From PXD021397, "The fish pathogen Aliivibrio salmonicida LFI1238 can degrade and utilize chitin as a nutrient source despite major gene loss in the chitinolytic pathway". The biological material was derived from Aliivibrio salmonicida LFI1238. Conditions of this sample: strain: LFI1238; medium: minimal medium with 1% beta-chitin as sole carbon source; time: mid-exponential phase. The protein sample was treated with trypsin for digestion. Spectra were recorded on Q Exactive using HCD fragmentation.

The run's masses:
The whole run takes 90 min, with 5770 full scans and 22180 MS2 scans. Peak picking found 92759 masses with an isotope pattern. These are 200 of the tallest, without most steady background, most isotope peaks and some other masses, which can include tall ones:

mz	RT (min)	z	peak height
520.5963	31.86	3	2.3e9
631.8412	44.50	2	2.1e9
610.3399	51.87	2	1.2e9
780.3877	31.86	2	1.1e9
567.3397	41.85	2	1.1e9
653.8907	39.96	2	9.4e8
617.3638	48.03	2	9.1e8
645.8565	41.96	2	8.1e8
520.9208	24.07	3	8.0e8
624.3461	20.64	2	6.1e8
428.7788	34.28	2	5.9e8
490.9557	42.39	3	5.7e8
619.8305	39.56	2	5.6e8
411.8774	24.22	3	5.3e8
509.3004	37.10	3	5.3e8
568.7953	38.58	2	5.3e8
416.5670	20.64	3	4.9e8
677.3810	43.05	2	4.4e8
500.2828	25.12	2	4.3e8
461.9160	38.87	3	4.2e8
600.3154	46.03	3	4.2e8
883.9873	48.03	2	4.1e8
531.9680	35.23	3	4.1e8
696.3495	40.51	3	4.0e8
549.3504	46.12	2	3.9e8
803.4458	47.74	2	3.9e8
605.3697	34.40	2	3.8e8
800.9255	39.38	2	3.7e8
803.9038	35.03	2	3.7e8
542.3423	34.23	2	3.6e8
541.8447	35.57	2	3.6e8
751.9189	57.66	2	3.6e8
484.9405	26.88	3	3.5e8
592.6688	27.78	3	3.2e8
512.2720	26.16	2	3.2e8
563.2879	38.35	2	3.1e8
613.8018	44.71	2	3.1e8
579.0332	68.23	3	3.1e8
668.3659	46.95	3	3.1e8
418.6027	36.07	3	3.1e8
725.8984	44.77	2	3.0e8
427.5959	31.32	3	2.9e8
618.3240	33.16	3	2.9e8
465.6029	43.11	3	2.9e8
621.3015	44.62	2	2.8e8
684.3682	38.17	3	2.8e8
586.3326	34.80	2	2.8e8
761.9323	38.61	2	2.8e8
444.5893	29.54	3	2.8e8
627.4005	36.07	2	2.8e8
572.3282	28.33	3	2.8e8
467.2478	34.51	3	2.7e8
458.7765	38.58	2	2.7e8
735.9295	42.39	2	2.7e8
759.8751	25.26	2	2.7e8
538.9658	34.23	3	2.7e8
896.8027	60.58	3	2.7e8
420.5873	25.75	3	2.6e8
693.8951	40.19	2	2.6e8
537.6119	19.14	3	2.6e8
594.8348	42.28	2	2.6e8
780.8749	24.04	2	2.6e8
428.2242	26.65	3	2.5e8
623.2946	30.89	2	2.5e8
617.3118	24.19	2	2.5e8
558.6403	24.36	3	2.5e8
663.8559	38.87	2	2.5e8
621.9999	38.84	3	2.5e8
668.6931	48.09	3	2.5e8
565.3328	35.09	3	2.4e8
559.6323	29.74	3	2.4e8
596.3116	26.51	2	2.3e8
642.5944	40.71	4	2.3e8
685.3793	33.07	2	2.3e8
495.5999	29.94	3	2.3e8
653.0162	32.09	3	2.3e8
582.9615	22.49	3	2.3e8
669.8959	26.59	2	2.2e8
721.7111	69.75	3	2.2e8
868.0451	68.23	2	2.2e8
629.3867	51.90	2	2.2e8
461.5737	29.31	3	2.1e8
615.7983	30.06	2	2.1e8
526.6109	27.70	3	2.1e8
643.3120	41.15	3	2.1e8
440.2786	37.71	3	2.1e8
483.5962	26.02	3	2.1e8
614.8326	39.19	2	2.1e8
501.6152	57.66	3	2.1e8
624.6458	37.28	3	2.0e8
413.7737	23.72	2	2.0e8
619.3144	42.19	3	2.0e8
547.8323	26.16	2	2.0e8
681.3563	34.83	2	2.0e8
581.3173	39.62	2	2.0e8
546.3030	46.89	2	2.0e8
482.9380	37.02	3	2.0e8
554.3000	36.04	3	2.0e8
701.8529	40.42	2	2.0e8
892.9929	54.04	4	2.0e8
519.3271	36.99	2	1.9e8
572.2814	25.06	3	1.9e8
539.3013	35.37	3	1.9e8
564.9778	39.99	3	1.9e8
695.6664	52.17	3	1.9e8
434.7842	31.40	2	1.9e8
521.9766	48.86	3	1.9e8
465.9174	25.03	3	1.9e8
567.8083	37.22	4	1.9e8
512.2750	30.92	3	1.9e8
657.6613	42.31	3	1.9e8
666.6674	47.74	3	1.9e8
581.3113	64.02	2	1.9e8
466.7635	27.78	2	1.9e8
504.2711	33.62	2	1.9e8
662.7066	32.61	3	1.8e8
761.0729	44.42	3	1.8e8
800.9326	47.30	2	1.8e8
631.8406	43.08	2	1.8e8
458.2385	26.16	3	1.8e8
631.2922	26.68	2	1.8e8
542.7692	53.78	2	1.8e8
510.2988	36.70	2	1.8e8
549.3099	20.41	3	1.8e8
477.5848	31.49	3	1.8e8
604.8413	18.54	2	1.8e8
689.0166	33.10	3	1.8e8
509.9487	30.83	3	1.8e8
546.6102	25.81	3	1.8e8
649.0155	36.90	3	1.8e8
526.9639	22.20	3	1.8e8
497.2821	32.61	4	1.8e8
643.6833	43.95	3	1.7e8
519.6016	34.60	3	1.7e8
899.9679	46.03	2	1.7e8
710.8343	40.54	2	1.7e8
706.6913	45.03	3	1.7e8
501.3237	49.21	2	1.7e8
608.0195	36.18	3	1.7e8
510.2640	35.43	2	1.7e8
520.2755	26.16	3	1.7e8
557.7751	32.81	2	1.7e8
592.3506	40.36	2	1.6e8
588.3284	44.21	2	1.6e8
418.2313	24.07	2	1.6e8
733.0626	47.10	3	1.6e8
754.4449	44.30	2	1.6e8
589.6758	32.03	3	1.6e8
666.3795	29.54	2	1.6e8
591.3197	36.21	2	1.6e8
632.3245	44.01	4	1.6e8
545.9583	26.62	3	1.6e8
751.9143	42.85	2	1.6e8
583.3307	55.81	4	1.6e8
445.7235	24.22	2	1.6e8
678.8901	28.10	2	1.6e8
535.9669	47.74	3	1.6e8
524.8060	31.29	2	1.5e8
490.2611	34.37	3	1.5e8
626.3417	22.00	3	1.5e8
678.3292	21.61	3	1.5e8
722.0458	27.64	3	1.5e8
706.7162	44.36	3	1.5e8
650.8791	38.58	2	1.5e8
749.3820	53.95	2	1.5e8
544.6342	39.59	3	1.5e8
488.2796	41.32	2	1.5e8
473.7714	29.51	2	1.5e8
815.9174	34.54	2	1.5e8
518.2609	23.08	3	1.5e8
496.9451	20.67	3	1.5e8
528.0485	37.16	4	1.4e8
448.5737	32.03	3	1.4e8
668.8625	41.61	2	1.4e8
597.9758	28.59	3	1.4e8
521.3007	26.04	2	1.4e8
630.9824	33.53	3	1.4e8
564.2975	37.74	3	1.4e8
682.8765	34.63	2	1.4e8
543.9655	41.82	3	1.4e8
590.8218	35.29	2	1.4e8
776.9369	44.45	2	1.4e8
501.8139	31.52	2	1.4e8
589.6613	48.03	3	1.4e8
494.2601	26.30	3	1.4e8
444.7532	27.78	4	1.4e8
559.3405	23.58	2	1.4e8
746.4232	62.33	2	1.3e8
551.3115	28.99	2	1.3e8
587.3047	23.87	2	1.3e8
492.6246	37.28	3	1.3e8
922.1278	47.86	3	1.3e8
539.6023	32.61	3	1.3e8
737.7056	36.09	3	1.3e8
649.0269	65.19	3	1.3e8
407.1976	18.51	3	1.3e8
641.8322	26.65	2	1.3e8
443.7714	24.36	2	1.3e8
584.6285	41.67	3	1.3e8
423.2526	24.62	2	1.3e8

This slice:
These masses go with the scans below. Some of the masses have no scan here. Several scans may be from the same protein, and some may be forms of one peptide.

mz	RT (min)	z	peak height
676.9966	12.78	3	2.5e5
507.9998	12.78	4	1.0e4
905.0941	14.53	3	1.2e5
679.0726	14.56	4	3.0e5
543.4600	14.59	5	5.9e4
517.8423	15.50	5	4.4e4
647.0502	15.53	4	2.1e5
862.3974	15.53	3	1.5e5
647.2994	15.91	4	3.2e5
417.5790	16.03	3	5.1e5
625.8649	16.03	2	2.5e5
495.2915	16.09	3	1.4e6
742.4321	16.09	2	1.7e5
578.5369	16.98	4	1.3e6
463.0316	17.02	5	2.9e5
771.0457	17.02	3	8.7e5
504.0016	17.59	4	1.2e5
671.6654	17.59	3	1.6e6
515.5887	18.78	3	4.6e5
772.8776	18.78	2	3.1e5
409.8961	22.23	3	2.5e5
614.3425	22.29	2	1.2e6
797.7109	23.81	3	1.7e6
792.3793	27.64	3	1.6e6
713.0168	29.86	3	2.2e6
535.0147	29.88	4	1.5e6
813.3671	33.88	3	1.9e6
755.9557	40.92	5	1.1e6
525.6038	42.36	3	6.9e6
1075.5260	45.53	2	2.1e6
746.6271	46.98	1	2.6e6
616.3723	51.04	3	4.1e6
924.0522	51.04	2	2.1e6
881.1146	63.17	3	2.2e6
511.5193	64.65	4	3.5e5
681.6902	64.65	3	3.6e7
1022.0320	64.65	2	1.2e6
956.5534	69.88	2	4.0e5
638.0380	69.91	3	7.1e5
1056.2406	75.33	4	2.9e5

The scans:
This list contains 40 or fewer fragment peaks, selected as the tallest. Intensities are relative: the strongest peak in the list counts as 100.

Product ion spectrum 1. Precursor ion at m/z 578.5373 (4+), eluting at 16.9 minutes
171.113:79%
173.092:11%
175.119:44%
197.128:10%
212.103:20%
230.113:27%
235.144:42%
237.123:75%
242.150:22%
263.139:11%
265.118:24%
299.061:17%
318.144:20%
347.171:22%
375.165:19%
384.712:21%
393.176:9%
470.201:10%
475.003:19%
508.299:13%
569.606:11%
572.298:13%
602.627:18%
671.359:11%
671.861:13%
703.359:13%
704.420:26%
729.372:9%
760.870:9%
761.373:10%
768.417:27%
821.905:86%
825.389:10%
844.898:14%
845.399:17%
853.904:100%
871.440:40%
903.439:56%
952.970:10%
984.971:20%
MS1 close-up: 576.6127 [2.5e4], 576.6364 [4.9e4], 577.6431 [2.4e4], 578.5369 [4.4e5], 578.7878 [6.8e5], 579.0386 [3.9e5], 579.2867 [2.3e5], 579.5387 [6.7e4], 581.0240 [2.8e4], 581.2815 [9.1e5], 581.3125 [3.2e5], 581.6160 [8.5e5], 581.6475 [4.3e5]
Fragment matches: 171.113 b2; 173.092 internal AT; 175.119 y1; 197.128 internal PV; 212.103 internal GAT-H2O; 230.113 internal GAT; 235.144 internal YV-CO; 237.123 internal TY-CO; 242.150 b3; 263.139 internal YV; 265.118 internal TY; 384.712 y6^2; 393.176 internal GATY; 508.299 y4-CH4SO; 569.606 y14^3; 572.298 y4; 602.627 y15^3; 671.359 y5; 703.359 y11^2; 704.420 y6-CH4SO; 760.870 y12^2; 761.373 y12^2+i; 768.417 y6; 821.905 y14-CH4SO^2; 825.389 y13^2; 844.898 y14-H2O^2; 845.399 y14-NH3^2; 853.904 y14^2; 871.440 y15-CH4SO^2; 903.439 y15^2; 952.970 y16-CH4SO^2; 984.971 y16^2
Shortlist:
1. LGATYVGEDNERHTPVM[Oxidation]IHR | 99%
From: Threonine--tRNA ligase (thrS, B6EN34)

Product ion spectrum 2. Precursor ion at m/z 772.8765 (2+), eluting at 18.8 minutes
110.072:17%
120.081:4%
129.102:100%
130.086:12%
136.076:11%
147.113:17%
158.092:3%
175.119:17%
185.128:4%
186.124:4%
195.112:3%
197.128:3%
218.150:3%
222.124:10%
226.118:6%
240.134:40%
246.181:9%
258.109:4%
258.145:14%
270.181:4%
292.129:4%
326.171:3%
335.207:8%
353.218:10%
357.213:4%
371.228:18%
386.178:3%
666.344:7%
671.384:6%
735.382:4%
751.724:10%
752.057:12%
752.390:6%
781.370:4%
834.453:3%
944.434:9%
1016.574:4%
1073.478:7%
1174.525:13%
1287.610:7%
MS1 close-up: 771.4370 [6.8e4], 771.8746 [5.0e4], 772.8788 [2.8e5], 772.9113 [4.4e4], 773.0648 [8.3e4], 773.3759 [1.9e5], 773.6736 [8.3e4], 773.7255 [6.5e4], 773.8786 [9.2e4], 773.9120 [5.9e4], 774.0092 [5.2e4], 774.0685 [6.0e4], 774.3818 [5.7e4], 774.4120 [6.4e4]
Fragment matches: 129.102 y1-H2O; 130.086 y1-NH3; 136.076 immonium Y; 147.113 y1; 240.134 b2-H2O; 246.181 y2; 258.109 internal QE; 258.145 b2; 292.129 internal YQ; 353.218 b3-H2O; 357.213 y3-H2O; 371.228 b3; 666.344 y5; 781.370 y6; 944.434 y7; 1073.478 y8; 1174.525 y9; 1287.610 y10
Shortlist:
1. EKLTEYDYQEVK | 99%
From: Threonine--tRNA ligase (thrS, B6EN34)

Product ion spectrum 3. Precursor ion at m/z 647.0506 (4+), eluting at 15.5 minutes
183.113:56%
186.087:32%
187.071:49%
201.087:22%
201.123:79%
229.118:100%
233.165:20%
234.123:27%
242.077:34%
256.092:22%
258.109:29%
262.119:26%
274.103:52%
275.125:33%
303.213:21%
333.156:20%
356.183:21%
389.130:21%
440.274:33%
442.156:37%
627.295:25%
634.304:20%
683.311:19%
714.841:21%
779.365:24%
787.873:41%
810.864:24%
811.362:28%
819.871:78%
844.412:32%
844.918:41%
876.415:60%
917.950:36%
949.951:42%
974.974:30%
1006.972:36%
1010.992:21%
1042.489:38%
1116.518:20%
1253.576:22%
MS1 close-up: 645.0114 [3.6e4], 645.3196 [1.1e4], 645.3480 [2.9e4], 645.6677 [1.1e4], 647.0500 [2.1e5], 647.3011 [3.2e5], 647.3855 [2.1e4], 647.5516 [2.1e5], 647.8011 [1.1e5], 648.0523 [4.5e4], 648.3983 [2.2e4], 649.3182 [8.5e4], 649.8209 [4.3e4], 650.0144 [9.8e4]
Fragment matches: 186.087 internal AN; 187.071 internal GE; 201.087 internal EA; 201.123 a2; 229.118 b2; 234.123 internal NF-CO; 256.092 internal SGE-H2O; 258.109 internal EQ; 262.119 internal NF; 274.103 internal SGE; 303.213 y2; 333.156 internal ANF; 389.130 internal DSGE; 440.274 y3; 627.295 y10^2; 787.873 y13-CH4SO^2; 810.864 y13-H2O^2; 811.362 y13-NH3^2; 819.871 y13^2; 844.412 y6; 876.415 y14^2; 917.950 y15-CH4SO^2; 949.951 y15^2; 974.974 y16-CH4SO^2; 1006.972 y16^2; 1042.489 y17^2; 1116.518 y9; 1253.576 y10
Shortlist:
1. IDSGEANFIEQQHANSQM[Oxidation]EHRK | 99%
From: Damage-inducible protein J (VSAL_p840_54, B6ET25)

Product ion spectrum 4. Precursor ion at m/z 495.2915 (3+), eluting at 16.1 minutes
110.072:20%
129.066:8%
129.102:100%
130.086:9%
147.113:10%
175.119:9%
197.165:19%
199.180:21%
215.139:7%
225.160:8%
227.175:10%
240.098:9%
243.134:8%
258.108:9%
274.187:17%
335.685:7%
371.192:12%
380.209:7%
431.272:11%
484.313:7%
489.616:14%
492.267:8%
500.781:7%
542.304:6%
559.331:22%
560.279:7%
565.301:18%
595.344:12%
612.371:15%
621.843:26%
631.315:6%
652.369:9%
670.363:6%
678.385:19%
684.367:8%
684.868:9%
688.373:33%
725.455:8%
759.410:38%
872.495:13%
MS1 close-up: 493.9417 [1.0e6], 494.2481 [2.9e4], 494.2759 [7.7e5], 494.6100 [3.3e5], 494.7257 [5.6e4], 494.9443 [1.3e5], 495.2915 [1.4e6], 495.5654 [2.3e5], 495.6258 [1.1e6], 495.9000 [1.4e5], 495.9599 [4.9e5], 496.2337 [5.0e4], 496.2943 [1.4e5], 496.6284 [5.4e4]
Fragment matches: 129.102 y1-H2O; 130.086 y1-NH3; 147.113 y1; 199.180 internal LI-CO; 215.139 internal IE-CO; 225.160 b2-NH3; 227.175 internal LI; 240.098 internal EQ-H2O; 243.134 internal IE; 258.108 internal EQ; 335.685 y5-H2O^2; 371.192 internal IEQ; 380.209 y6^2; 431.272 y3; 484.313 b4; 489.616 parent-NH3^3; 492.267 y8-NH3^2; 500.781 y8^2; 542.304 y4-NH3; 559.331 y4; 565.301 y9^2; 595.344 b5-NH3; 612.371 b5; 621.843 y10^2; 670.363 y5-H2O; 678.385 y11^2; 688.373 y5; 725.455 b6; 759.410 y6; 872.495 y7
Shortlist:
1. KLIEQLAEQQRK | 99%
From: Damage-inducible protein J (VSAL_p840_54, B6ET25)

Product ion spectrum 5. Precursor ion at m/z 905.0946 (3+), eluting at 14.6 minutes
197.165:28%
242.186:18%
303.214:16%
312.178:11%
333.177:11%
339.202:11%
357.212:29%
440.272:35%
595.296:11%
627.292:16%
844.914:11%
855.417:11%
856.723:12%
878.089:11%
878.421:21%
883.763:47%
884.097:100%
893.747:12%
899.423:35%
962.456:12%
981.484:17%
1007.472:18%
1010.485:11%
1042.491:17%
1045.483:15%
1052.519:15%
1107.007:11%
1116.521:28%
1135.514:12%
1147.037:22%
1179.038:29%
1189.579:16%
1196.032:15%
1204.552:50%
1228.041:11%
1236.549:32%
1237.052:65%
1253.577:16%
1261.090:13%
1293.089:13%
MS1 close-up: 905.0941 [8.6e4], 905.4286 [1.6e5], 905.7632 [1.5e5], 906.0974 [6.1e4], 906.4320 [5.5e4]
Against scan 3, this peptide measures about 128.09 Da heavier. Shared peaks include scan 3's y2, y3, y9, y10, y10^2 and y17^2. Moved by the same mass: scan 3's b2 to 357.212 (b3 here).
Fragment matches: 242.186 b2; 303.214 y2; 339.202 b3-H2O; 357.212 b3; 440.272 y3; 595.296 y10-CH4SO^2; 627.292 y10^2; 883.763 parent-CH4SO^3; 884.097 parent-CH4SO^3+i; 899.423 parent-NH3^3; 962.456 b9; 981.484 y8-CH4SO; 1010.485 y17-CH4SO^2; 1042.491 y17^2; 1045.483 y8; 1052.519 y9-CH4SO; 1107.007 y18^2; 1116.521 y9; 1135.514 y19^2; 1147.037 y20-CH4SO^2; 1179.038 y20^2; 1189.579 y10-CH4SO; 1204.552 y21-CH4SO^2; 1228.041 y21-NH3^2; 1236.549 y21^2; 1237.052 y21^2+i; 1253.577 y10; 1261.090 y22-CH4SO^2; 1293.089 y22^2
Shortlist:
1. KIDSGEANFIEQQHANSQM[Oxidation]EHRK | 99%
From: Damage-inducible protein J (VSAL_p840_54, B6ET25)

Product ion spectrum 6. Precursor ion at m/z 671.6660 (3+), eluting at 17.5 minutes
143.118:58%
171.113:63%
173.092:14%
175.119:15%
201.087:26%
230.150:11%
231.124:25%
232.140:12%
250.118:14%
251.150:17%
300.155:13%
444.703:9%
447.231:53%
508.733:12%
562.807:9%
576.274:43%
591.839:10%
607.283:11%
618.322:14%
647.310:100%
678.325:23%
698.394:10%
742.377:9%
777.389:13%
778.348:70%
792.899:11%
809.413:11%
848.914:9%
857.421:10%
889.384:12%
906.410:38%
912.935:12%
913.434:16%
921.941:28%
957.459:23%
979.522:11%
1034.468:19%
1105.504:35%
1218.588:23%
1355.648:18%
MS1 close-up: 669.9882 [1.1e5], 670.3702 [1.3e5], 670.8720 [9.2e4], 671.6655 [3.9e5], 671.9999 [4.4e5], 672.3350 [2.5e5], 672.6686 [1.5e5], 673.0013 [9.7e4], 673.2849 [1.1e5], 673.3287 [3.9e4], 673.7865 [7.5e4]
Fragment matches: 143.118 a2; 171.113 b2; 173.092 internal AE-CO; 175.119 y1; 201.087 internal AE; 230.150 internal TK; 232.140 y2; 251.150 internal HL; 300.155 b3; 444.703 y8-H2O^2; 447.231 y4; 508.733 y9-H2O^2; 576.274 y5; 618.322 b11^2; 647.310 y6; 678.325 y12^2; 742.377 y13^2; 777.389 b7-H2O; 778.348 y7; 792.899 y14^2; 848.914 y15-NH3^2; 857.421 y15^2; 889.384 y8-NH3; 906.410 y8; 912.935 y16-H2O^2; 913.434 y16-NH3^2; 921.941 y16^2; 957.459 y17^2; 979.522 b9; 1034.468 y9; 1105.504 y10; 1218.588 y11; 1355.648 y12
Shortlist:
1. VAEETKHLAQQMAESQGR | 99%
From: Damage-inducible protein J (VSAL_p840_54, B6ET25)

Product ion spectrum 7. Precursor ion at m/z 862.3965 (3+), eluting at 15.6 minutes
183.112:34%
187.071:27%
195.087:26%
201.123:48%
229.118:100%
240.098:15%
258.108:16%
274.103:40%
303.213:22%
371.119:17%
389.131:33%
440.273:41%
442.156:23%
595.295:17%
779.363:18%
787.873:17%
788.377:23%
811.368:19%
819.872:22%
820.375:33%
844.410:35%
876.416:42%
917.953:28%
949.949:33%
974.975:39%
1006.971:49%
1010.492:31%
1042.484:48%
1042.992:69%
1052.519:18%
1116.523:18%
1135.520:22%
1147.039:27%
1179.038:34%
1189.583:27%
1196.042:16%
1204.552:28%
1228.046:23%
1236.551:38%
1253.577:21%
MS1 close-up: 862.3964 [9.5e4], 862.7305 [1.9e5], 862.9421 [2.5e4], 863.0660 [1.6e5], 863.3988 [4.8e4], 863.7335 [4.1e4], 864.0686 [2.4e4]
Same neutral mass as scan 3, in a different charge state and at about the same time. Shared peaks include that scan's y6, y9, y10, y13^2, y14^2, y15^2, y16^2 and y17^2.
Fragment matches: 187.071 internal GE; 201.123 a2; 229.118 b2; 240.098 internal EQ-H2O; 258.108 internal EQ; 274.103 internal SGE; 303.213 y2; 389.131 internal DSGE; 440.273 y3; 787.873 y13-CH4SO^2; 788.377 y13-CH4SO^2+i; 819.872 y13^2; 820.375 y13^2+i; 844.410 y6; 876.416 y14^2; 917.953 y15-CH4SO^2; 949.949 y15^2; 974.975 y16-CH4SO^2; 1006.971 y16^2; 1010.492 y17-CH4SO^2; 1042.484 y17^2; 1042.992 y17^2+i; 1052.519 y9-CH4SO; 1116.523 y9; 1135.520 y19^2; 1147.039 y20-CH4SO^2; 1179.038 y20^2; 1189.583 y10-CH4SO; 1204.552 b11; 1228.046 y21-NH3^2; 1236.551 y21^2; 1253.577 y10
Shortlist:
1. IDSGEANFIEQQHANSQM[Oxidation]EHRK | 99%
From: Damage-inducible protein J (VSAL_p840_54, B6ET25)

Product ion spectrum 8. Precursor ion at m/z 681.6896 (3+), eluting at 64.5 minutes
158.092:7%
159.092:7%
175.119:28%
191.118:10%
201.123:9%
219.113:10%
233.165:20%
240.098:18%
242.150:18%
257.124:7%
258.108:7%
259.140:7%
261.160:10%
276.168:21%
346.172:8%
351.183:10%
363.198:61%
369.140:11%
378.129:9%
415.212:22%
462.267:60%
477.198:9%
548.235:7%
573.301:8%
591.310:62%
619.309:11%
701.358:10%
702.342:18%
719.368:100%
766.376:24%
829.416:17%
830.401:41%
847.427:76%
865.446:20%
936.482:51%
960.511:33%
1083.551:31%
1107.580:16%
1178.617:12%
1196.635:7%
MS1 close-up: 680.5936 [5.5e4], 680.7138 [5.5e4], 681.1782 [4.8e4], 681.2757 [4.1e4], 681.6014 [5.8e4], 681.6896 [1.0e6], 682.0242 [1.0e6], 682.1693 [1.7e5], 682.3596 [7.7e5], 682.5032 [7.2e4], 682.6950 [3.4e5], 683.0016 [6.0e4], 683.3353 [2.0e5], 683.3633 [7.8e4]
Fragment matches: 158.092 y1-NH3; 175.119 y1; 191.118 internal AF-CO; 219.113 internal AF; 233.165 internal FL-CO; 240.098 internal QE-H2O; 242.150 internal LQ; 257.124 internal QQ; 258.108 internal QE; 261.160 internal FL; 276.168 b2; 346.172 y3-NH3; 351.183 y6-H2O^2; 363.198 y3; 378.129 internal DDF; 415.212 y7-H2O^2; 462.267 y4; 477.198 internal DDFV; 573.301 y5-H2O; 591.310 y5; 619.309 b5; 701.358 y6-H2O; 702.342 y6-NH3; 719.368 y6; 766.376 b6; 829.416 y7-H2O; 830.401 y7-NH3; 847.427 y7; 865.446 b7; 936.482 b8; 960.511 y8; 1083.551 b9; 1107.580 y9; 1178.617 y10; 1196.635 b10
Shortlist:
1. FKIDDFVAFLQQEVSTR | 99%
From: Threonine--tRNA ligase (thrS, B6EN34)

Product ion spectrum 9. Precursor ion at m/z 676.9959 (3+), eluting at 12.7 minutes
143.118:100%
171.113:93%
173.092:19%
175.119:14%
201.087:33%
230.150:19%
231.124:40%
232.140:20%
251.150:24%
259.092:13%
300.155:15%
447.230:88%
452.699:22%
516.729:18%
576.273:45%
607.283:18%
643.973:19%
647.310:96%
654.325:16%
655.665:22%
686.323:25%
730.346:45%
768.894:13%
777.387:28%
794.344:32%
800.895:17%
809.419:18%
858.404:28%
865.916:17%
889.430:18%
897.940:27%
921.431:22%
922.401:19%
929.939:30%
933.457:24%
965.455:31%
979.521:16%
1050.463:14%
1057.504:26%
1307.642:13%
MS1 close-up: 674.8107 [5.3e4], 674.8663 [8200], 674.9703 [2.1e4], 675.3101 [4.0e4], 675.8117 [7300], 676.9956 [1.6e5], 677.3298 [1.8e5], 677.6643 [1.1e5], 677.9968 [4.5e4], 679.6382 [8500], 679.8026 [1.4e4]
Compared with scan 6, the neutral mass is about 15.99 Da heavier. Shared peaks include scan 6's b2, b3, b9, y1, y2, y4, y5 and y6. Shifted by that mass, divided by the ion's charge: that scan's y7 to 794.344, y8 to 922.401, y9 to 1050.463, y12^2 to 686.323, y14^2 to 800.895.
Fragment matches: 143.118 a2; 171.113 b2; 173.092 internal AE-CO; 175.119 y1; 201.087 internal AE; 230.150 internal TK; 232.140 y2; 251.150 internal HL; 259.092 internal EE; 300.155 b3; 447.230 y4; 452.699 y8-H2O^2; 516.729 y9-H2O^2; 576.273 y5; 643.973 y17^3; 647.310 y6; 654.325 y12-CH4SO^2; 655.665 parent-CH4SO^3; 686.323 y12^2; 730.346 y7-CH4SO; 768.894 y14-CH4SO^2; 777.387 b7-H2O; 794.344 y7; 800.895 y14^2; 858.404 y8-CH4SO; 897.940 y16-CH4SO^2; 921.431 y16-NH3^2; 922.401 y8; 929.939 y16^2; 933.457 y17-CH4SO^2; 965.455 y17^2; 979.521 b9; 1050.463 y9; 1057.504 y10-CH4SO; 1307.642 y12-CH4SO
Shortlist:
1. VAEETKHLAQQM[Oxidation]AESQGR | 99%
From: Damage-inducible protein J (VSAL_p840_54, B6ET25)

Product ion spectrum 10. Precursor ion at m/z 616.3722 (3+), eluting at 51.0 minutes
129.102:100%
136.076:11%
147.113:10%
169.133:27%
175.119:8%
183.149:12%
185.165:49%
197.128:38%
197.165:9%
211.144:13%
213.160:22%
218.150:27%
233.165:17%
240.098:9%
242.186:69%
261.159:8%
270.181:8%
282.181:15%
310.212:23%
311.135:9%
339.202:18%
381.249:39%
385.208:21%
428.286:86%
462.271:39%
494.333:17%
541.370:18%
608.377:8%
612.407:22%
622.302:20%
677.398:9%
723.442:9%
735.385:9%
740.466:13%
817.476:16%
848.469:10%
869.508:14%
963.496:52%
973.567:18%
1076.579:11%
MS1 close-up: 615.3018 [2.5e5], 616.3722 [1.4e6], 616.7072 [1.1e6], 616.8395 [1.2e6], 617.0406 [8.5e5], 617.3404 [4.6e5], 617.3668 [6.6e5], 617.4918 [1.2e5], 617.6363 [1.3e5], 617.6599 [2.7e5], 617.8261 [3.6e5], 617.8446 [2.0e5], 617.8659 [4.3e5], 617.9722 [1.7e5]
Fragment matches: 129.102 y1-H2O; 147.113 y1; 185.165 a2; 213.160 b2; 218.150 y2; 282.181 internal ALP; 310.212 b3; 381.249 internal PVIA; 428.286 y4; 494.333 internal PVIAI; 541.370 y5; 608.377 internal PVIAIN; 612.407 y6; 723.442 y7-NH3; 740.466 y7; 869.508 y8
Shortlist:
1. IVPVIAINSAEQALPLAK | 99%
From: 2-dehydro-3-deoxy-phosphogluconate aldolase (VSAL_II0664, B6ERT4)

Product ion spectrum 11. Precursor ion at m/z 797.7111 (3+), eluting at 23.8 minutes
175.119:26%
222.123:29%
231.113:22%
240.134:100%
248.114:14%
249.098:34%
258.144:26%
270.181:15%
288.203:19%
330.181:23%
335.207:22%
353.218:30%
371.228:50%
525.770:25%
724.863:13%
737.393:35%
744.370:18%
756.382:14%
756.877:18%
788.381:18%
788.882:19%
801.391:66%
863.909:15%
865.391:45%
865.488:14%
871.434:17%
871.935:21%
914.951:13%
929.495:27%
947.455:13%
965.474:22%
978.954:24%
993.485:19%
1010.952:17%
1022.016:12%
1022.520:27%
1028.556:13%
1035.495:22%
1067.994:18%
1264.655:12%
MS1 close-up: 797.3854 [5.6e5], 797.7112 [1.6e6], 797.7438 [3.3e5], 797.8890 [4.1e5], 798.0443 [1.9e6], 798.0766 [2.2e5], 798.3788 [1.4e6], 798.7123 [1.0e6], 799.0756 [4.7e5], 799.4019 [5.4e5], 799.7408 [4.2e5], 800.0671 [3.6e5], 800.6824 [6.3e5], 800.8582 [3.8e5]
Relative to scan 2, the neutral mass is about 846.37 Da heavier. Shared peaks include that scan's b2 and b3. Shifted by that mass: that scan's y1 to 993.485 (y8 here).
Fragment matches: 175.119 y1; 240.134 b2-H2O; 258.144 b2; 353.218 b3-H2O; 371.228 b3; 744.370 y6-CH4SO; 801.391 y7-CH4SO; 865.391 y7; 978.954 y16-CH4SO^2; 993.485 y8; 1010.952 y16^2; 1028.556 y9-CH4SO
Shortlist:
1. EKLTEYDYQEVKGPLM[Oxidation]M[Oxidation]ER | 90%
From: Threonine--tRNA ligase (thrS, B6EN34)

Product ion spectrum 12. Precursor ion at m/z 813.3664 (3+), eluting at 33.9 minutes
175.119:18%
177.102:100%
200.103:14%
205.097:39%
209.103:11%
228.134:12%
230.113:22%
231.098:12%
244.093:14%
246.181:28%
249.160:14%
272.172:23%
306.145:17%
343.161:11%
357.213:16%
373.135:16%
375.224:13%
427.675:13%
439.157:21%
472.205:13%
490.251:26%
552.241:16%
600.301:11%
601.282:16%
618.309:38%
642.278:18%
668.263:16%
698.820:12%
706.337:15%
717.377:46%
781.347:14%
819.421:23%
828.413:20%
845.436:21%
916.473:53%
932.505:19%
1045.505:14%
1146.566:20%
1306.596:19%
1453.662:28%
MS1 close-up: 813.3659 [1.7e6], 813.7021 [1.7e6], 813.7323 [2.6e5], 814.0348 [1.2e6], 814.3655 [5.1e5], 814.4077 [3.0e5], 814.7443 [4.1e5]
Fragment matches: 177.102 a2; 200.103 internal AQ; 205.097 b2; 209.103 internal AH; 228.134 internal QV; 230.113 internal TQ; 231.098 internal TE; 244.093 internal QD; 246.181 y2; 306.145 b3; 343.161 internal VQD; 357.213 y3-H2O; 373.135 internal QDE; 375.224 y3; 427.675 b8-H2O^2; 439.157 internal DDAH; 472.205 internal VQDE; 490.251 y4; 600.301 y5-H2O; 601.282 y5-NH3; 618.309 y5; 717.377 y6; 828.413 y7-NH3; 845.436 y7; 916.473 y8; 1146.566 y10; 1306.596 y11; 1453.662 y12
Shortlist:
1. GFTQDDAHIFC[Carbamidomethyl]TEAQVQDEVK | 99%
From: Threonine--tRNA ligase (thrS, B6EN34)

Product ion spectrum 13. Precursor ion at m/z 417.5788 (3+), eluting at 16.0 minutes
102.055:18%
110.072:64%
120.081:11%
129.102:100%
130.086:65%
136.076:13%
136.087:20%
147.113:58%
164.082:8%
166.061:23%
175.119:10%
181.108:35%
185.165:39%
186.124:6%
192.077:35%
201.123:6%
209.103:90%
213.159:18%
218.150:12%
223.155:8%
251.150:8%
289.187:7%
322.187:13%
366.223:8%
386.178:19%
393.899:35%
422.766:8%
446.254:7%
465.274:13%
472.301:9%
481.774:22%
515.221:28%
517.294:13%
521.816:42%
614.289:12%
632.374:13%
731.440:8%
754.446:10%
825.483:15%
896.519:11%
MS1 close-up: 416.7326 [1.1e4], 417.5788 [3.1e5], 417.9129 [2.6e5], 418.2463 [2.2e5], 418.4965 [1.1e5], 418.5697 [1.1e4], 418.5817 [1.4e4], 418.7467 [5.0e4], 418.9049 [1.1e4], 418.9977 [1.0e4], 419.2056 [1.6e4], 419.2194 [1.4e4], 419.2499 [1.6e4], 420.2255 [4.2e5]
Fragment matches: 102.055 immonium E; 110.072 immonium H; 129.102 y1-H2O; 130.086 y1-NH3; 147.113 y1; 181.108 a2; 201.123 y2-NH3; 209.103 b2; 218.150 y2; 223.155 internal HL-CO; 251.150 internal HL; 289.187 y3; 322.187 b3; 393.899 y10^3; 465.274 y8^2; 481.774 b8^2; 517.294 b9^2; 521.816 y9^2
Shortlist:
1. AHLIRLEEAAK | 99%
From: Threonine--tRNA ligase (thrS, B6EN34)

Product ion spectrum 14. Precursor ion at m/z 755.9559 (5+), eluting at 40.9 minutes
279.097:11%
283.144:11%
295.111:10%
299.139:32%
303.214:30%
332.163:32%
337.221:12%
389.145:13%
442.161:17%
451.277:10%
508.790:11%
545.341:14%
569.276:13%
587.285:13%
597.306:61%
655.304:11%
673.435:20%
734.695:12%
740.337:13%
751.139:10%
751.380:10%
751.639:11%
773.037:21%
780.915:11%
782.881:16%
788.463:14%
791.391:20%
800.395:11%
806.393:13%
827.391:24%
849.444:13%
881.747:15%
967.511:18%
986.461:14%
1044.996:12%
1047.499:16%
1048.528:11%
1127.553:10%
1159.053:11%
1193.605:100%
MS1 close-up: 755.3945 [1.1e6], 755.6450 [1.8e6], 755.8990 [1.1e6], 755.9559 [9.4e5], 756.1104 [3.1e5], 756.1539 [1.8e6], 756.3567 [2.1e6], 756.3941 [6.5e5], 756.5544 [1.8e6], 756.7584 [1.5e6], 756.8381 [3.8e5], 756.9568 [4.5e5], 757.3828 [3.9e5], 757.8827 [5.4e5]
Fragment matches: 279.097 internal YD; 303.214 y2; 332.163 b3; 337.221 y5^2; 442.161 internal YYD; 451.277 y7^2; 508.790 y8^2; 545.341 y4; 569.276 b6-H2O; 587.285 b6; 673.435 y5; 734.695 y18^3; 773.037 y19^3; 780.915 y13^2; 788.463 y6; 827.391 y20^3; 849.444 y14^2; 881.747 y21^3; 986.461 b10; 1044.996 y17^2; 1159.053 y19^2
Shortlist:
1. M[Oxidation]AIGPTIDNGFYYDIDM[Oxidation]EHSLTQDDLDKIEKR | 99%
From: Threonine--tRNA ligase (thrS, B6EN34)

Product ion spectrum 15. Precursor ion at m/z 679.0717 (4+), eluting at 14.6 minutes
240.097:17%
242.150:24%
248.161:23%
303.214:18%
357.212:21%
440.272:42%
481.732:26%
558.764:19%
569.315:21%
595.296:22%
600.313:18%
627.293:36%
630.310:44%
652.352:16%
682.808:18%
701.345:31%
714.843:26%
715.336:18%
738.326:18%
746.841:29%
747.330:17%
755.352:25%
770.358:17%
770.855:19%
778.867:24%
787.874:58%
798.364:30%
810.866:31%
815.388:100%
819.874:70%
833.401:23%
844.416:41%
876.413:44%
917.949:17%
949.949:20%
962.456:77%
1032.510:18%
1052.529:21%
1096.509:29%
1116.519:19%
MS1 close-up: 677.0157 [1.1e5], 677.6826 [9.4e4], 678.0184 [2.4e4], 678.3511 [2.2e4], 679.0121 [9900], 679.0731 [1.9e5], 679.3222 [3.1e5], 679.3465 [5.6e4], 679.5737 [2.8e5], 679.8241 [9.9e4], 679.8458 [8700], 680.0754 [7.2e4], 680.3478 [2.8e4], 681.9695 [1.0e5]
Same neutral mass as scan 5, in a different charge state and at about the same time. Recurring here: scan 5's b3, b9, y2, y3, y9 and y10^2.
Fragment matches: 303.214 y2; 357.212 b3; 440.272 y3; 481.732 b9^2; 558.764 y9^2; 569.315 y4; 595.296 y10-CH4SO^2; 627.293 y10^2; 630.310 b6; 652.352 y5-CH4SO; 682.808 y11-NH3^2; 701.345 b7; 746.841 y12-NH3^2; 755.352 y12^2; 787.874 y13-CH4SO^2; 798.364 b8-NH3; 810.866 y13-H2O^2; 815.388 b8; 819.874 y13^2; 844.416 y6; 876.413 y14^2; 917.949 y15-CH4SO^2; 949.949 y15^2; 962.456 b9; 1052.529 y9-CH4SO; 1116.519 y9
Shortlist:
1. KIDSGEANFIEQQHANSQM[Oxidation]EHRK | 99%
From: Damage-inducible protein J (VSAL_p840_54, B6ET25)

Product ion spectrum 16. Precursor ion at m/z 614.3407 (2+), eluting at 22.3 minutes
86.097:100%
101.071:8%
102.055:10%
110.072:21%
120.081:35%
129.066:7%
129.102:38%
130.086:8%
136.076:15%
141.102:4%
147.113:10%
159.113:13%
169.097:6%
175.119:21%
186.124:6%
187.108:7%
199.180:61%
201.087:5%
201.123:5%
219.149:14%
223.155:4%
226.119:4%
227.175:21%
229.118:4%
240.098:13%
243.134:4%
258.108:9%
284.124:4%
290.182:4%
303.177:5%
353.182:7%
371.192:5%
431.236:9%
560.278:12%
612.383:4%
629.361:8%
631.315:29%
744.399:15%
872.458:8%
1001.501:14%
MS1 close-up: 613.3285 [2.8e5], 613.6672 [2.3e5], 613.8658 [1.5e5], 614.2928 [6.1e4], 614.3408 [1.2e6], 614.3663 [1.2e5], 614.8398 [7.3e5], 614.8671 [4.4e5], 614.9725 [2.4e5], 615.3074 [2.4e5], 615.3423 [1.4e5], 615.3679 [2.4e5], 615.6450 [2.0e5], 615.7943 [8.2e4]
Fragment matches: 86.097 immonium L/I; 101.071 immonium Q; 102.055 immonium E; 175.119 y1; 199.180 a2; 201.087 internal AE; 227.175 b2; 240.098 internal EQ-H2O; 243.134 internal IE; 258.108 internal EQ; 303.177 y2; 353.182 internal IEQ-H2O; 371.192 internal IEQ; 431.236 y3; 560.278 y4; 631.315 y5; 744.399 y6; 872.458 y7; 1001.501 y8
Shortlist:
1. LIEQLAEQQR | 99%
From: Damage-inducible protein J (VSAL_p840_54, B6ET25)

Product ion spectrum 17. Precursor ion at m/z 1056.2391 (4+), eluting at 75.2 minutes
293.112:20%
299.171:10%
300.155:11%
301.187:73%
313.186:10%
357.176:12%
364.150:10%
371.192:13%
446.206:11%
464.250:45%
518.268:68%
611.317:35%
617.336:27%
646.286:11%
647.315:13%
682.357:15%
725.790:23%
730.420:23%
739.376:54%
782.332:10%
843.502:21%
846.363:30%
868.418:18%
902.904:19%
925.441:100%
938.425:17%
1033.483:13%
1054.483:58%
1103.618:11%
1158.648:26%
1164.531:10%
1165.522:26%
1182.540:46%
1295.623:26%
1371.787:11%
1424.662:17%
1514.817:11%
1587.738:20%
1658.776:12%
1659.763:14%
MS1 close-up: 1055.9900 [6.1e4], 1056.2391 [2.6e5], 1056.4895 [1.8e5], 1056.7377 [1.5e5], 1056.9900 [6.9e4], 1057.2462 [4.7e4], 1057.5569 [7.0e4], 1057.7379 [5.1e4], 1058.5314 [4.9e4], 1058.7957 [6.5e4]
Fragment matches: 293.112 internal YE; 299.171 internal NIA; 300.155 internal ADL; 301.187 y3; 313.186 internal QLA; 357.176 internal DLQ; 364.150 internal AYE; 371.192 internal EIQ; 446.206 internal SMNI; 464.250 y4; 611.317 y5; 682.357 y6; 725.790 b13^2; 739.376 y7; 782.332 b14^2; 846.363 b15^2; 868.418 y8; 902.904 b16^2; 925.441 y9; 938.425 b17^2; 1054.483 y10; 1164.531 y11-H2O; 1165.522 y11-NH3; 1182.540 y11; 1295.623 y12; 1424.662 y13; 1587.738 y14; 1658.776 y15
Shortlist:
1. VGSDEM[Oxidation]WDKAEADLQLALESMNIAYEIQEGEGAFYGPK selected as M+1 | 70%
2. VGSDEMW[Oxidation]DKAEADLQLALESMNIAYEIQEGEGAFYGPK selected as M+1 | 15%
3. something else | 15%
The peaks do not settle the modification site.
From: Threonine--tRNA ligase (thrS, B6EN34)

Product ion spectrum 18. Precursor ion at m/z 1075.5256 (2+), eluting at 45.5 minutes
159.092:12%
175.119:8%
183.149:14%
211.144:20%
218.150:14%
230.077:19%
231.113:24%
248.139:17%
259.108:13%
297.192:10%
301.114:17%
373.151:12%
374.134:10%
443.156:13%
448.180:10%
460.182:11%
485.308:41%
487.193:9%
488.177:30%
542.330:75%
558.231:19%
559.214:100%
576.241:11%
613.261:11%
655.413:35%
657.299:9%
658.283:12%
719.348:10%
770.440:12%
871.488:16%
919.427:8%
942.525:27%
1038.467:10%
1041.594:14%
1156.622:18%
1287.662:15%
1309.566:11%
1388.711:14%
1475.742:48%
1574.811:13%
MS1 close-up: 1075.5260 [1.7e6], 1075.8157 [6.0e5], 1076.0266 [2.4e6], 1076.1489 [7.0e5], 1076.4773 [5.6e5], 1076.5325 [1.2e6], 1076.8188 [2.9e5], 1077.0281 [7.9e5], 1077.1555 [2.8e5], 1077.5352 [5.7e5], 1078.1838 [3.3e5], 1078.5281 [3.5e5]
Fragment matches: 218.150 y2; 230.077 internal DN; 248.139 a2; 259.108 b2-NH3; 301.114 internal DNA; 373.151 b3-H2O; 374.134 b3-NH3; 448.180 internal FDNA; 485.308 y5; 487.193 b4-H2O; 488.177 b4-NH3; 542.330 y6; 558.231 b5-H2O; 559.214 b5-NH3; 576.241 b5; 655.413 y7; 657.299 b6-H2O; 658.283 b6-NH3; 770.440 y8; 871.488 y9; 942.525 y10; 1041.594 y11; 1156.622 y12; 1287.662 y13; 1388.711 y14; 1475.742 y15; 1574.811 y16
Shortlist:
1. QFDNAVSTMDVATDIGPGLAK | 99%
From: Threonine--tRNA ligase (thrS, B6EN34)

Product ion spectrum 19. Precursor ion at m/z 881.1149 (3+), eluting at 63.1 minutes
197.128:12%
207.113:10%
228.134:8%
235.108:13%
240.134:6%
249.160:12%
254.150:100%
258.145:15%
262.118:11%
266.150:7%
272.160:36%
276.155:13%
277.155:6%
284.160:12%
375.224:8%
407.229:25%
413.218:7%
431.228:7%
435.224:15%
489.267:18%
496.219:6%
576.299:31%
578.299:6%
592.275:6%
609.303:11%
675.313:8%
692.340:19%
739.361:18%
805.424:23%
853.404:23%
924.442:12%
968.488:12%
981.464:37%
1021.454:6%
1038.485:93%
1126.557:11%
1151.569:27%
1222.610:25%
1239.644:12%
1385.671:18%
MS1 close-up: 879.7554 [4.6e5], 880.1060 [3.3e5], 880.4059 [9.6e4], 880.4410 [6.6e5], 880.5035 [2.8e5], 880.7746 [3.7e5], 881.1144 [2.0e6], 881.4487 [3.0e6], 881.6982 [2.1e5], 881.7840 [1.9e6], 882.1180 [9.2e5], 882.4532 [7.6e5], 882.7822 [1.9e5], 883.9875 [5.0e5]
Fragment matches: none made
Shortlist: no reliable match

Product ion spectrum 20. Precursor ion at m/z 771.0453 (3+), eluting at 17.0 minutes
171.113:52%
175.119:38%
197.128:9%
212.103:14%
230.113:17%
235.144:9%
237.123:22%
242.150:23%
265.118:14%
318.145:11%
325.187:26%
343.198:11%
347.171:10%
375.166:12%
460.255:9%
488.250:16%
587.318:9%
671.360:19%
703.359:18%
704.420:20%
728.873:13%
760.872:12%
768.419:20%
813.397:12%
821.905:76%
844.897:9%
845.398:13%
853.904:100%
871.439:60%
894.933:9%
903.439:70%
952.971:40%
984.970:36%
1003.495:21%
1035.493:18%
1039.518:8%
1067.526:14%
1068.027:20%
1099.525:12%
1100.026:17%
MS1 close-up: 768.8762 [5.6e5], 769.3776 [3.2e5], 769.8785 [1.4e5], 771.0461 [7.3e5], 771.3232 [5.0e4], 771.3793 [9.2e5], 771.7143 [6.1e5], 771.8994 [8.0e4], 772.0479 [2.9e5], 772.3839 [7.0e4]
The same neutral mass as scan 1, in a different charge state and at about the same time. Recurring here: scan 1's y1, y5, y6, y11^2, y12^2, y14^2, y15^2 and y16^2.
Fragment matches: 171.113 b2; 175.119 y1; 197.128 internal PV; 212.103 internal GAT-H2O; 230.113 internal GAT; 237.123 internal TY-CO; 242.150 b3; 265.118 internal TY; 325.187 b4-H2O; 343.198 b4; 488.250 b5-H2O; 587.318 b6-H2O; 671.360 y5; 703.359 y11^2; 704.420 y6-CH4SO; 728.873 y12-CH4SO^2; 760.872 y12^2; 768.419 y6; 821.905 y14-CH4SO^2; 844.897 y14-H2O^2; 845.398 y14-NH3^2; 853.904 y14^2; 871.439 y15-CH4SO^2; 894.933 y15-NH3^2; 903.439 y15^2; 952.971 y16-CH4SO^2; 984.970 y16^2; 1003.495 y17-CH4SO^2; 1035.493 y17^2; 1067.526 y19-CH4SO^2; 1068.027 y19-CH4SO^2+i; 1099.525 y19^2; 1100.026 y19^2+i
Shortlist:
1. LGATYVGEDNERHTPVM[Oxidation]IHR | 99%
From: Threonine--tRNA ligase (thrS, B6EN34)

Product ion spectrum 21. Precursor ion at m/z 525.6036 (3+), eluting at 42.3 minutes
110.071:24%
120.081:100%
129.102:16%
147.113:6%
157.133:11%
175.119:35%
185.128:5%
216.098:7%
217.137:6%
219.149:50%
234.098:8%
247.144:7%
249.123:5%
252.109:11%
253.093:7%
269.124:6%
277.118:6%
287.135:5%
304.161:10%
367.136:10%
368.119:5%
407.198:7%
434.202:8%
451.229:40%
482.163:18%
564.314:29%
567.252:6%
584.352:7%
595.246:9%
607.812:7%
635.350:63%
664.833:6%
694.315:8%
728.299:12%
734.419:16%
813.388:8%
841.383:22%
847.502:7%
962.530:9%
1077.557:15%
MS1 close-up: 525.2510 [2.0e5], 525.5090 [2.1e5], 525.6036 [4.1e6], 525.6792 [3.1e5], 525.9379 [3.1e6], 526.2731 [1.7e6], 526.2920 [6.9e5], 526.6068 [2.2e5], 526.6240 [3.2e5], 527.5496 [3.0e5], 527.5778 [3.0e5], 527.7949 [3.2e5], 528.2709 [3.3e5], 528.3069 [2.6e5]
Fragment matches: 110.071 immonium H; 120.081 immonium F; 157.133 internal AL-CO; 175.119 y1; 185.128 internal AL; 219.149 a2; 247.144 b2; 249.123 internal FE-CO; 252.109 internal GGH; 253.093 internal HD; 277.118 internal FE; 287.135 y2-NH3; 304.161 b3; 367.136 internal GGHD; 368.119 internal HDD; 434.202 y3-NH3; 451.229 y3; 564.314 y4; 607.812 y10^2; 635.350 y5; 664.833 y12^2; 728.299 b7; 734.419 y6; 813.388 a8; 841.383 b8; 847.502 y7; 962.530 y8; 1077.557 y9
Shortlist:
1. FVGGHDDLVALFER | 99%
From: Glutaredoxin-3 (Grx3) (VSAL_I1696, B6EMJ5)

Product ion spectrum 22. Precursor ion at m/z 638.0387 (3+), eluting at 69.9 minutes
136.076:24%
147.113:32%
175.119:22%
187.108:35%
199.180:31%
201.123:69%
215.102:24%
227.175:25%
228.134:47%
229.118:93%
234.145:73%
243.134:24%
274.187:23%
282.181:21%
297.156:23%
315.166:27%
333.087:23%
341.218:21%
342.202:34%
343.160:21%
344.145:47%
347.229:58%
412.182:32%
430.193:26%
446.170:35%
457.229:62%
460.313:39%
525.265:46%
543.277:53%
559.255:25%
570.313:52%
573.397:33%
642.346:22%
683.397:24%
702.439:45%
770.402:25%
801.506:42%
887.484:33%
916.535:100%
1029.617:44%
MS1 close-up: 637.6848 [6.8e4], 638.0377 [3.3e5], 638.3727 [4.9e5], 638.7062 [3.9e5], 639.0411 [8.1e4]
Fragment matches: 147.113 y1; 187.108 internal DV-CO; 199.180 internal LL-CO; 201.123 a2; 215.102 internal DV; 227.175 internal LL; 228.134 internal VQ; 229.118 b2; 234.145 y2; 243.134 internal EL; 315.166 a3; 341.218 internal IVQ; 342.202 internal LLD; 343.160 b3; 344.145 internal DVE; 347.229 y3; 412.182 b4-H2O; 430.193 b4; 457.229 internal LDVE; 460.313 y4; 525.265 b5-H2O; 543.277 b5; 573.397 y5; 642.346 b6; 702.439 y6; 770.402 b7; 801.506 y7; 916.535 y8; 1029.617 y9
Shortlist:
1. VENSIVQLLDVELLLSK | 99%
From: Chemotaxis protein, CheW-like (VSAL_II0498, B6ERC0)

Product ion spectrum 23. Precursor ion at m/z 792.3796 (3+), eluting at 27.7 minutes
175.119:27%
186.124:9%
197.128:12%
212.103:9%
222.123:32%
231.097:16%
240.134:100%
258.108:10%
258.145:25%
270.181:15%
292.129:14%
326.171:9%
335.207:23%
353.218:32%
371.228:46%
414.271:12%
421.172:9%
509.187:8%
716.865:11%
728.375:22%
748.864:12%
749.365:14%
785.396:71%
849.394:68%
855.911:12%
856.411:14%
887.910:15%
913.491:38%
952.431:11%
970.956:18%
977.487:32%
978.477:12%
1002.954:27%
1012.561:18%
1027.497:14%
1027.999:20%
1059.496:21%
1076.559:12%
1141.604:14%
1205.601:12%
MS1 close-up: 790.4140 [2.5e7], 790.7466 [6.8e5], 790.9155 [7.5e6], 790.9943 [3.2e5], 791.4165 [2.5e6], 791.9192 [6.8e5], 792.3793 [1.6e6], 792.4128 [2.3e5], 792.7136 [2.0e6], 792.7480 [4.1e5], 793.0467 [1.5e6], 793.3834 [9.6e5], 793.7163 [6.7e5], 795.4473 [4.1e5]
Against scan 11, this peptide measures about 15.99 Da lighter. Recurring here: that scan's b2, b3 and y1. Moved by the same mass, divided by the ion's charge: scan 11's y7 to 849.394, y8 to 977.487, y16^2 to 1002.954.
Fragment matches: 175.119 y1; 186.124 internal KG; 231.097 internal TE; 240.134 b2-H2O; 258.108 internal QE; 258.145 b2; 292.129 internal YQ; 353.218 b3-H2O; 371.228 b3; 421.172 internal YQE; 509.187 internal TEYD; 716.865 y12-CH4SO^2; 728.375 y6-CH4SO; 748.864 y12^2; 749.365 y18^3; 785.396 y7-CH4SO; 849.394 y7; 855.911 y14-CH4SO^2; 856.411 y14-CH4SO^2+i; 887.910 y14^2; 913.491 y8-CH4SO; 952.431 y15^2; 970.956 y16-CH4SO^2; 977.487 y8; 1002.954 y16^2; 1012.561 y9-CH4SO; 1027.497 y17-CH4SO^2; 1027.999 y17-CH4SO^2+i; 1059.496 y17^2; 1076.559 y9; 1141.604 y10-CH4SO; 1205.601 y10
Shortlist:
1. EKLTEYDYQEVKGPLM[Oxidation]MER | 60%
2. EKLTEYDYQEVKGPLMM[Oxidation]ER | 40%
The peaks do not settle the modification site.
From: Threonine--tRNA ligase (thrS, B6EN34)

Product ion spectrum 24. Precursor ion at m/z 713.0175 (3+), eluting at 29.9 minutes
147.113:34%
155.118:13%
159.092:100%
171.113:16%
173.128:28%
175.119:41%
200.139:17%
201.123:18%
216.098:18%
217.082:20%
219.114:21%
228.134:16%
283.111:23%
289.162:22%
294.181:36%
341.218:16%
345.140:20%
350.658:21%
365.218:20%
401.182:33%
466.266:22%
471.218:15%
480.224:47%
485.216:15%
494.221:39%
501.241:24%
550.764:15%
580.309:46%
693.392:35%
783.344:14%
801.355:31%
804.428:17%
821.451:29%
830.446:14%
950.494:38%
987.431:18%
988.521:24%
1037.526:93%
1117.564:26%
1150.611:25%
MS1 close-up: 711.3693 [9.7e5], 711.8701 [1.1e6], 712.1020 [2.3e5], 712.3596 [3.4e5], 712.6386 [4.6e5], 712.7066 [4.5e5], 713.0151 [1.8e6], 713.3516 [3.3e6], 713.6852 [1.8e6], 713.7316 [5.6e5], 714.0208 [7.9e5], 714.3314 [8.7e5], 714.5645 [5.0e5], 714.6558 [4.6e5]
Fragment matches: 147.113 y1; 159.092 immonium W; 173.128 internal LS-CO; 200.139 b2; 201.123 internal LS; 216.098 internal NT; 217.082 internal DT; 219.114 internal AF; 228.134 internal IN; 294.181 y2; 345.140 internal SEQ; 350.658 b6^2; 365.218 y3; 401.182 b7^2; 466.266 y4; 485.216 b8-H2O^2; 494.221 b8^2; 550.764 b9^2; 580.309 y5; 693.392 y6; 783.344 b7-H2O; 801.355 b7; 804.428 y7-NH3; 821.451 y7; 950.494 y8; 987.431 b8; 1037.526 y9; 1150.611 y10
Shortlist:
1. KAM[Oxidation]THDTWLSEQINTAFK | 99%
From: Damage-inducible protein J (VSAL_p840_54, B6ET25)

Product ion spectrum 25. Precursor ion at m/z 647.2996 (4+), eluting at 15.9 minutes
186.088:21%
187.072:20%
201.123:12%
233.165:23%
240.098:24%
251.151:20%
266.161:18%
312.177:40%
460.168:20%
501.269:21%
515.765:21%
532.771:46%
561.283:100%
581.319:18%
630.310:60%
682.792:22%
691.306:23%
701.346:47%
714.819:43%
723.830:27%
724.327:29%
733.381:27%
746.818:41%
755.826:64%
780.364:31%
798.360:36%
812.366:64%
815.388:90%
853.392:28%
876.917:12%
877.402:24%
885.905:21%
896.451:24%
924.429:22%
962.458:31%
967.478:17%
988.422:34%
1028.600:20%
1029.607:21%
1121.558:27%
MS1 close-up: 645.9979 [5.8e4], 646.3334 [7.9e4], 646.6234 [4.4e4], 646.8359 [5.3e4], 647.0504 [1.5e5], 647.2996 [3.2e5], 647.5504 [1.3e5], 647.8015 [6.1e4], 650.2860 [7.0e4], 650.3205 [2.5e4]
Fragment matches: 186.088 internal AN; 187.072 internal GE; 312.177 y2; 501.269 b5; 630.310 b6; 682.792 y11-NH3^2; 691.306 y11^2; 701.346 b7; 723.830 y12-CH4SO^2; 724.327 y12-CH4SO^2+i; 746.818 y12-H2O^2; 755.826 y12^2; 780.364 y13-CH4SO^2; 798.360 b8-NH3; 812.366 y13^2; 815.388 b8; 853.392 y7-CH4SO; 885.905 y14^2; 924.429 y8-CH4SO; 962.458 b9; 988.422 y8
Shortlist:
1. KIDSGEANFIEQQHANSQM[Oxidation]EHR selected as M+1 | 90%
From: Damage-inducible protein J (VSAL_p840_54, B6ET25)

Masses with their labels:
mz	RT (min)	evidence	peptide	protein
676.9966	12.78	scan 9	VAEETKHLAQQM[Oxidation]AESQGR	Damage-inducible protein J (B6ET25)
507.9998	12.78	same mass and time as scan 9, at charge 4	VAEETKHLAQQM[Oxidation]AESQGR	Damage-inducible protein J (B6ET25)
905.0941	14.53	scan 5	KIDSGEANFIEQQHANSQM[Oxidation]EHRK	Damage-inducible protein J (B6ET25)
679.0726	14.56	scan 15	KIDSGEANFIEQQHANSQM[Oxidation]EHRK	Damage-inducible protein J (B6ET25)
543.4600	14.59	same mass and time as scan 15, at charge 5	KIDSGEANFIEQQHANSQM[Oxidation]EHRK	Damage-inducible protein J (B6ET25)
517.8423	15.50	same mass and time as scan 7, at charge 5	IDSGEANFIEQQHANSQM[Oxidation]EHRK	Damage-inducible protein J (B6ET25)
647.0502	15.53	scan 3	IDSGEANFIEQQHANSQM[Oxidation]EHRK	Damage-inducible protein J (B6ET25)
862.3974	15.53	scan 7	IDSGEANFIEQQHANSQM[Oxidation]EHRK	Damage-inducible protein J (B6ET25)
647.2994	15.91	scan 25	KIDSGEANFIEQQHANSQM[Oxidation]EHR selected as M+1	Damage-inducible protein J (B6ET25)
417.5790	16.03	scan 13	AHLIRLEEAAK	thrS
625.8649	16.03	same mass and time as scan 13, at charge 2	AHLIRLEEAAK	thrS
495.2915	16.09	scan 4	KLIEQLAEQQRK	Damage-inducible protein J (B6ET25)
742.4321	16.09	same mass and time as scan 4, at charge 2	KLIEQLAEQQRK	Damage-inducible protein J (B6ET25)
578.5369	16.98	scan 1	LGATYVGEDNERHTPVM[Oxidation]IHR	thrS
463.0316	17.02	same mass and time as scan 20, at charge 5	LGATYVGEDNERHTPVM[Oxidation]IHR	thrS
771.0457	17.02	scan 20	LGATYVGEDNERHTPVM[Oxidation]IHR	thrS
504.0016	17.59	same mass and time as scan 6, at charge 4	VAEETKHLAQQMAESQGR	Damage-inducible protein J (B6ET25)
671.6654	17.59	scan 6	VAEETKHLAQQMAESQGR	Damage-inducible protein J (B6ET25)
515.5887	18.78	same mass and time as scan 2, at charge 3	EKLTEYDYQEVK	thrS
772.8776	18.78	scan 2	EKLTEYDYQEVK	thrS
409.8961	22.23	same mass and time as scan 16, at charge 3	LIEQLAEQQR	Damage-inducible protein J (B6ET25)
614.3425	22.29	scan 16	LIEQLAEQQR	Damage-inducible protein J (B6ET25)
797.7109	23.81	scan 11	EKLTEYDYQEVKGPLM[Oxidation]M[Oxidation]ER	thrS
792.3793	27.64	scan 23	EKLTEYDYQEVKGPLM[Oxidation]MER (site uncertain)	thrS
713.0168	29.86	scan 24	KAM[Oxidation]THDTWLSEQINTAFK	Damage-inducible protein J (B6ET25)
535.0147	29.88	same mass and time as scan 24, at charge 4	KAM[Oxidation]THDTWLSEQINTAFK	Damage-inducible protein J (B6ET25)
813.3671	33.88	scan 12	GFTQDDAHIFC[Carbamidomethyl]TEAQVQDEVK	thrS
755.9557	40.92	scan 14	M[Oxidation]AIGPTIDNGFYYDIDM[Oxidation]EHSLTQDDLDKIEKR	thrS
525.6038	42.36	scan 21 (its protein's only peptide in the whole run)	FVGGHDDLVALFER	Glutaredoxin-3 (Grx3) (B6EMJ5) (rests on one peptide)
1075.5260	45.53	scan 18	QFDNAVSTMDVATDIGPGLAK	thrS
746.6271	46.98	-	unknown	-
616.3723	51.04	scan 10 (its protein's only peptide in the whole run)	IVPVIAINSAEQALPLAK	2-dehydro-3-deoxy-phosphogluconate aldolase (B6ERT4) (rests on one peptide)
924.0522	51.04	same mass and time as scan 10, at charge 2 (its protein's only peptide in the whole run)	IVPVIAINSAEQALPLAK	2-dehydro-3-deoxy-phosphogluconate aldolase (B6ERT4) (rests on one peptide)
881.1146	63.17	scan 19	unknown	-
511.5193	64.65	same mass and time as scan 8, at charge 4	FKIDDFVAFLQQEVSTR	thrS
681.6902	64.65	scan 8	FKIDDFVAFLQQEVSTR	thrS
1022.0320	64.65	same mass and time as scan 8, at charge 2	FKIDDFVAFLQQEVSTR	thrS
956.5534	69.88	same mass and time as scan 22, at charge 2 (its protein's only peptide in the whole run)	VENSIVQLLDVELLLSK	Chemotaxis protein, CheW-like (B6ERC0) (rests on one peptide)
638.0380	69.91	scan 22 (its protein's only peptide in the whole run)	VENSIVQLLDVELLLSK	Chemotaxis protein, CheW-like (B6ERC0) (rests on one peptide)
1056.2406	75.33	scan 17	VGSDEM[Oxidation]WDKAEADLQLALESMNIAYEIQEGEGAFYGPK selected as M+1 (site uncertain)	thrS

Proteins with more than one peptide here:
- Scans 1, 2, 8, 11, 12, 13, 14, 17, 18, 20 and 23: 9 peptides of Threonine--tRNA ligase (thrS, B6EN34). These scans cover residues 13-33, 92-123, 231-241, 283-301, 378-398, 428-465, 493-512 and 619-635 of its 642 residues.
- Scans 3, 4, 5, 6, 7, 9, 15, 16, 24 and 25: 7 peptides of Damage-inducible protein J (VSAL_p840_54, B6ET25). These scans cover residues 9-26 and 34-85 of its 94 residues.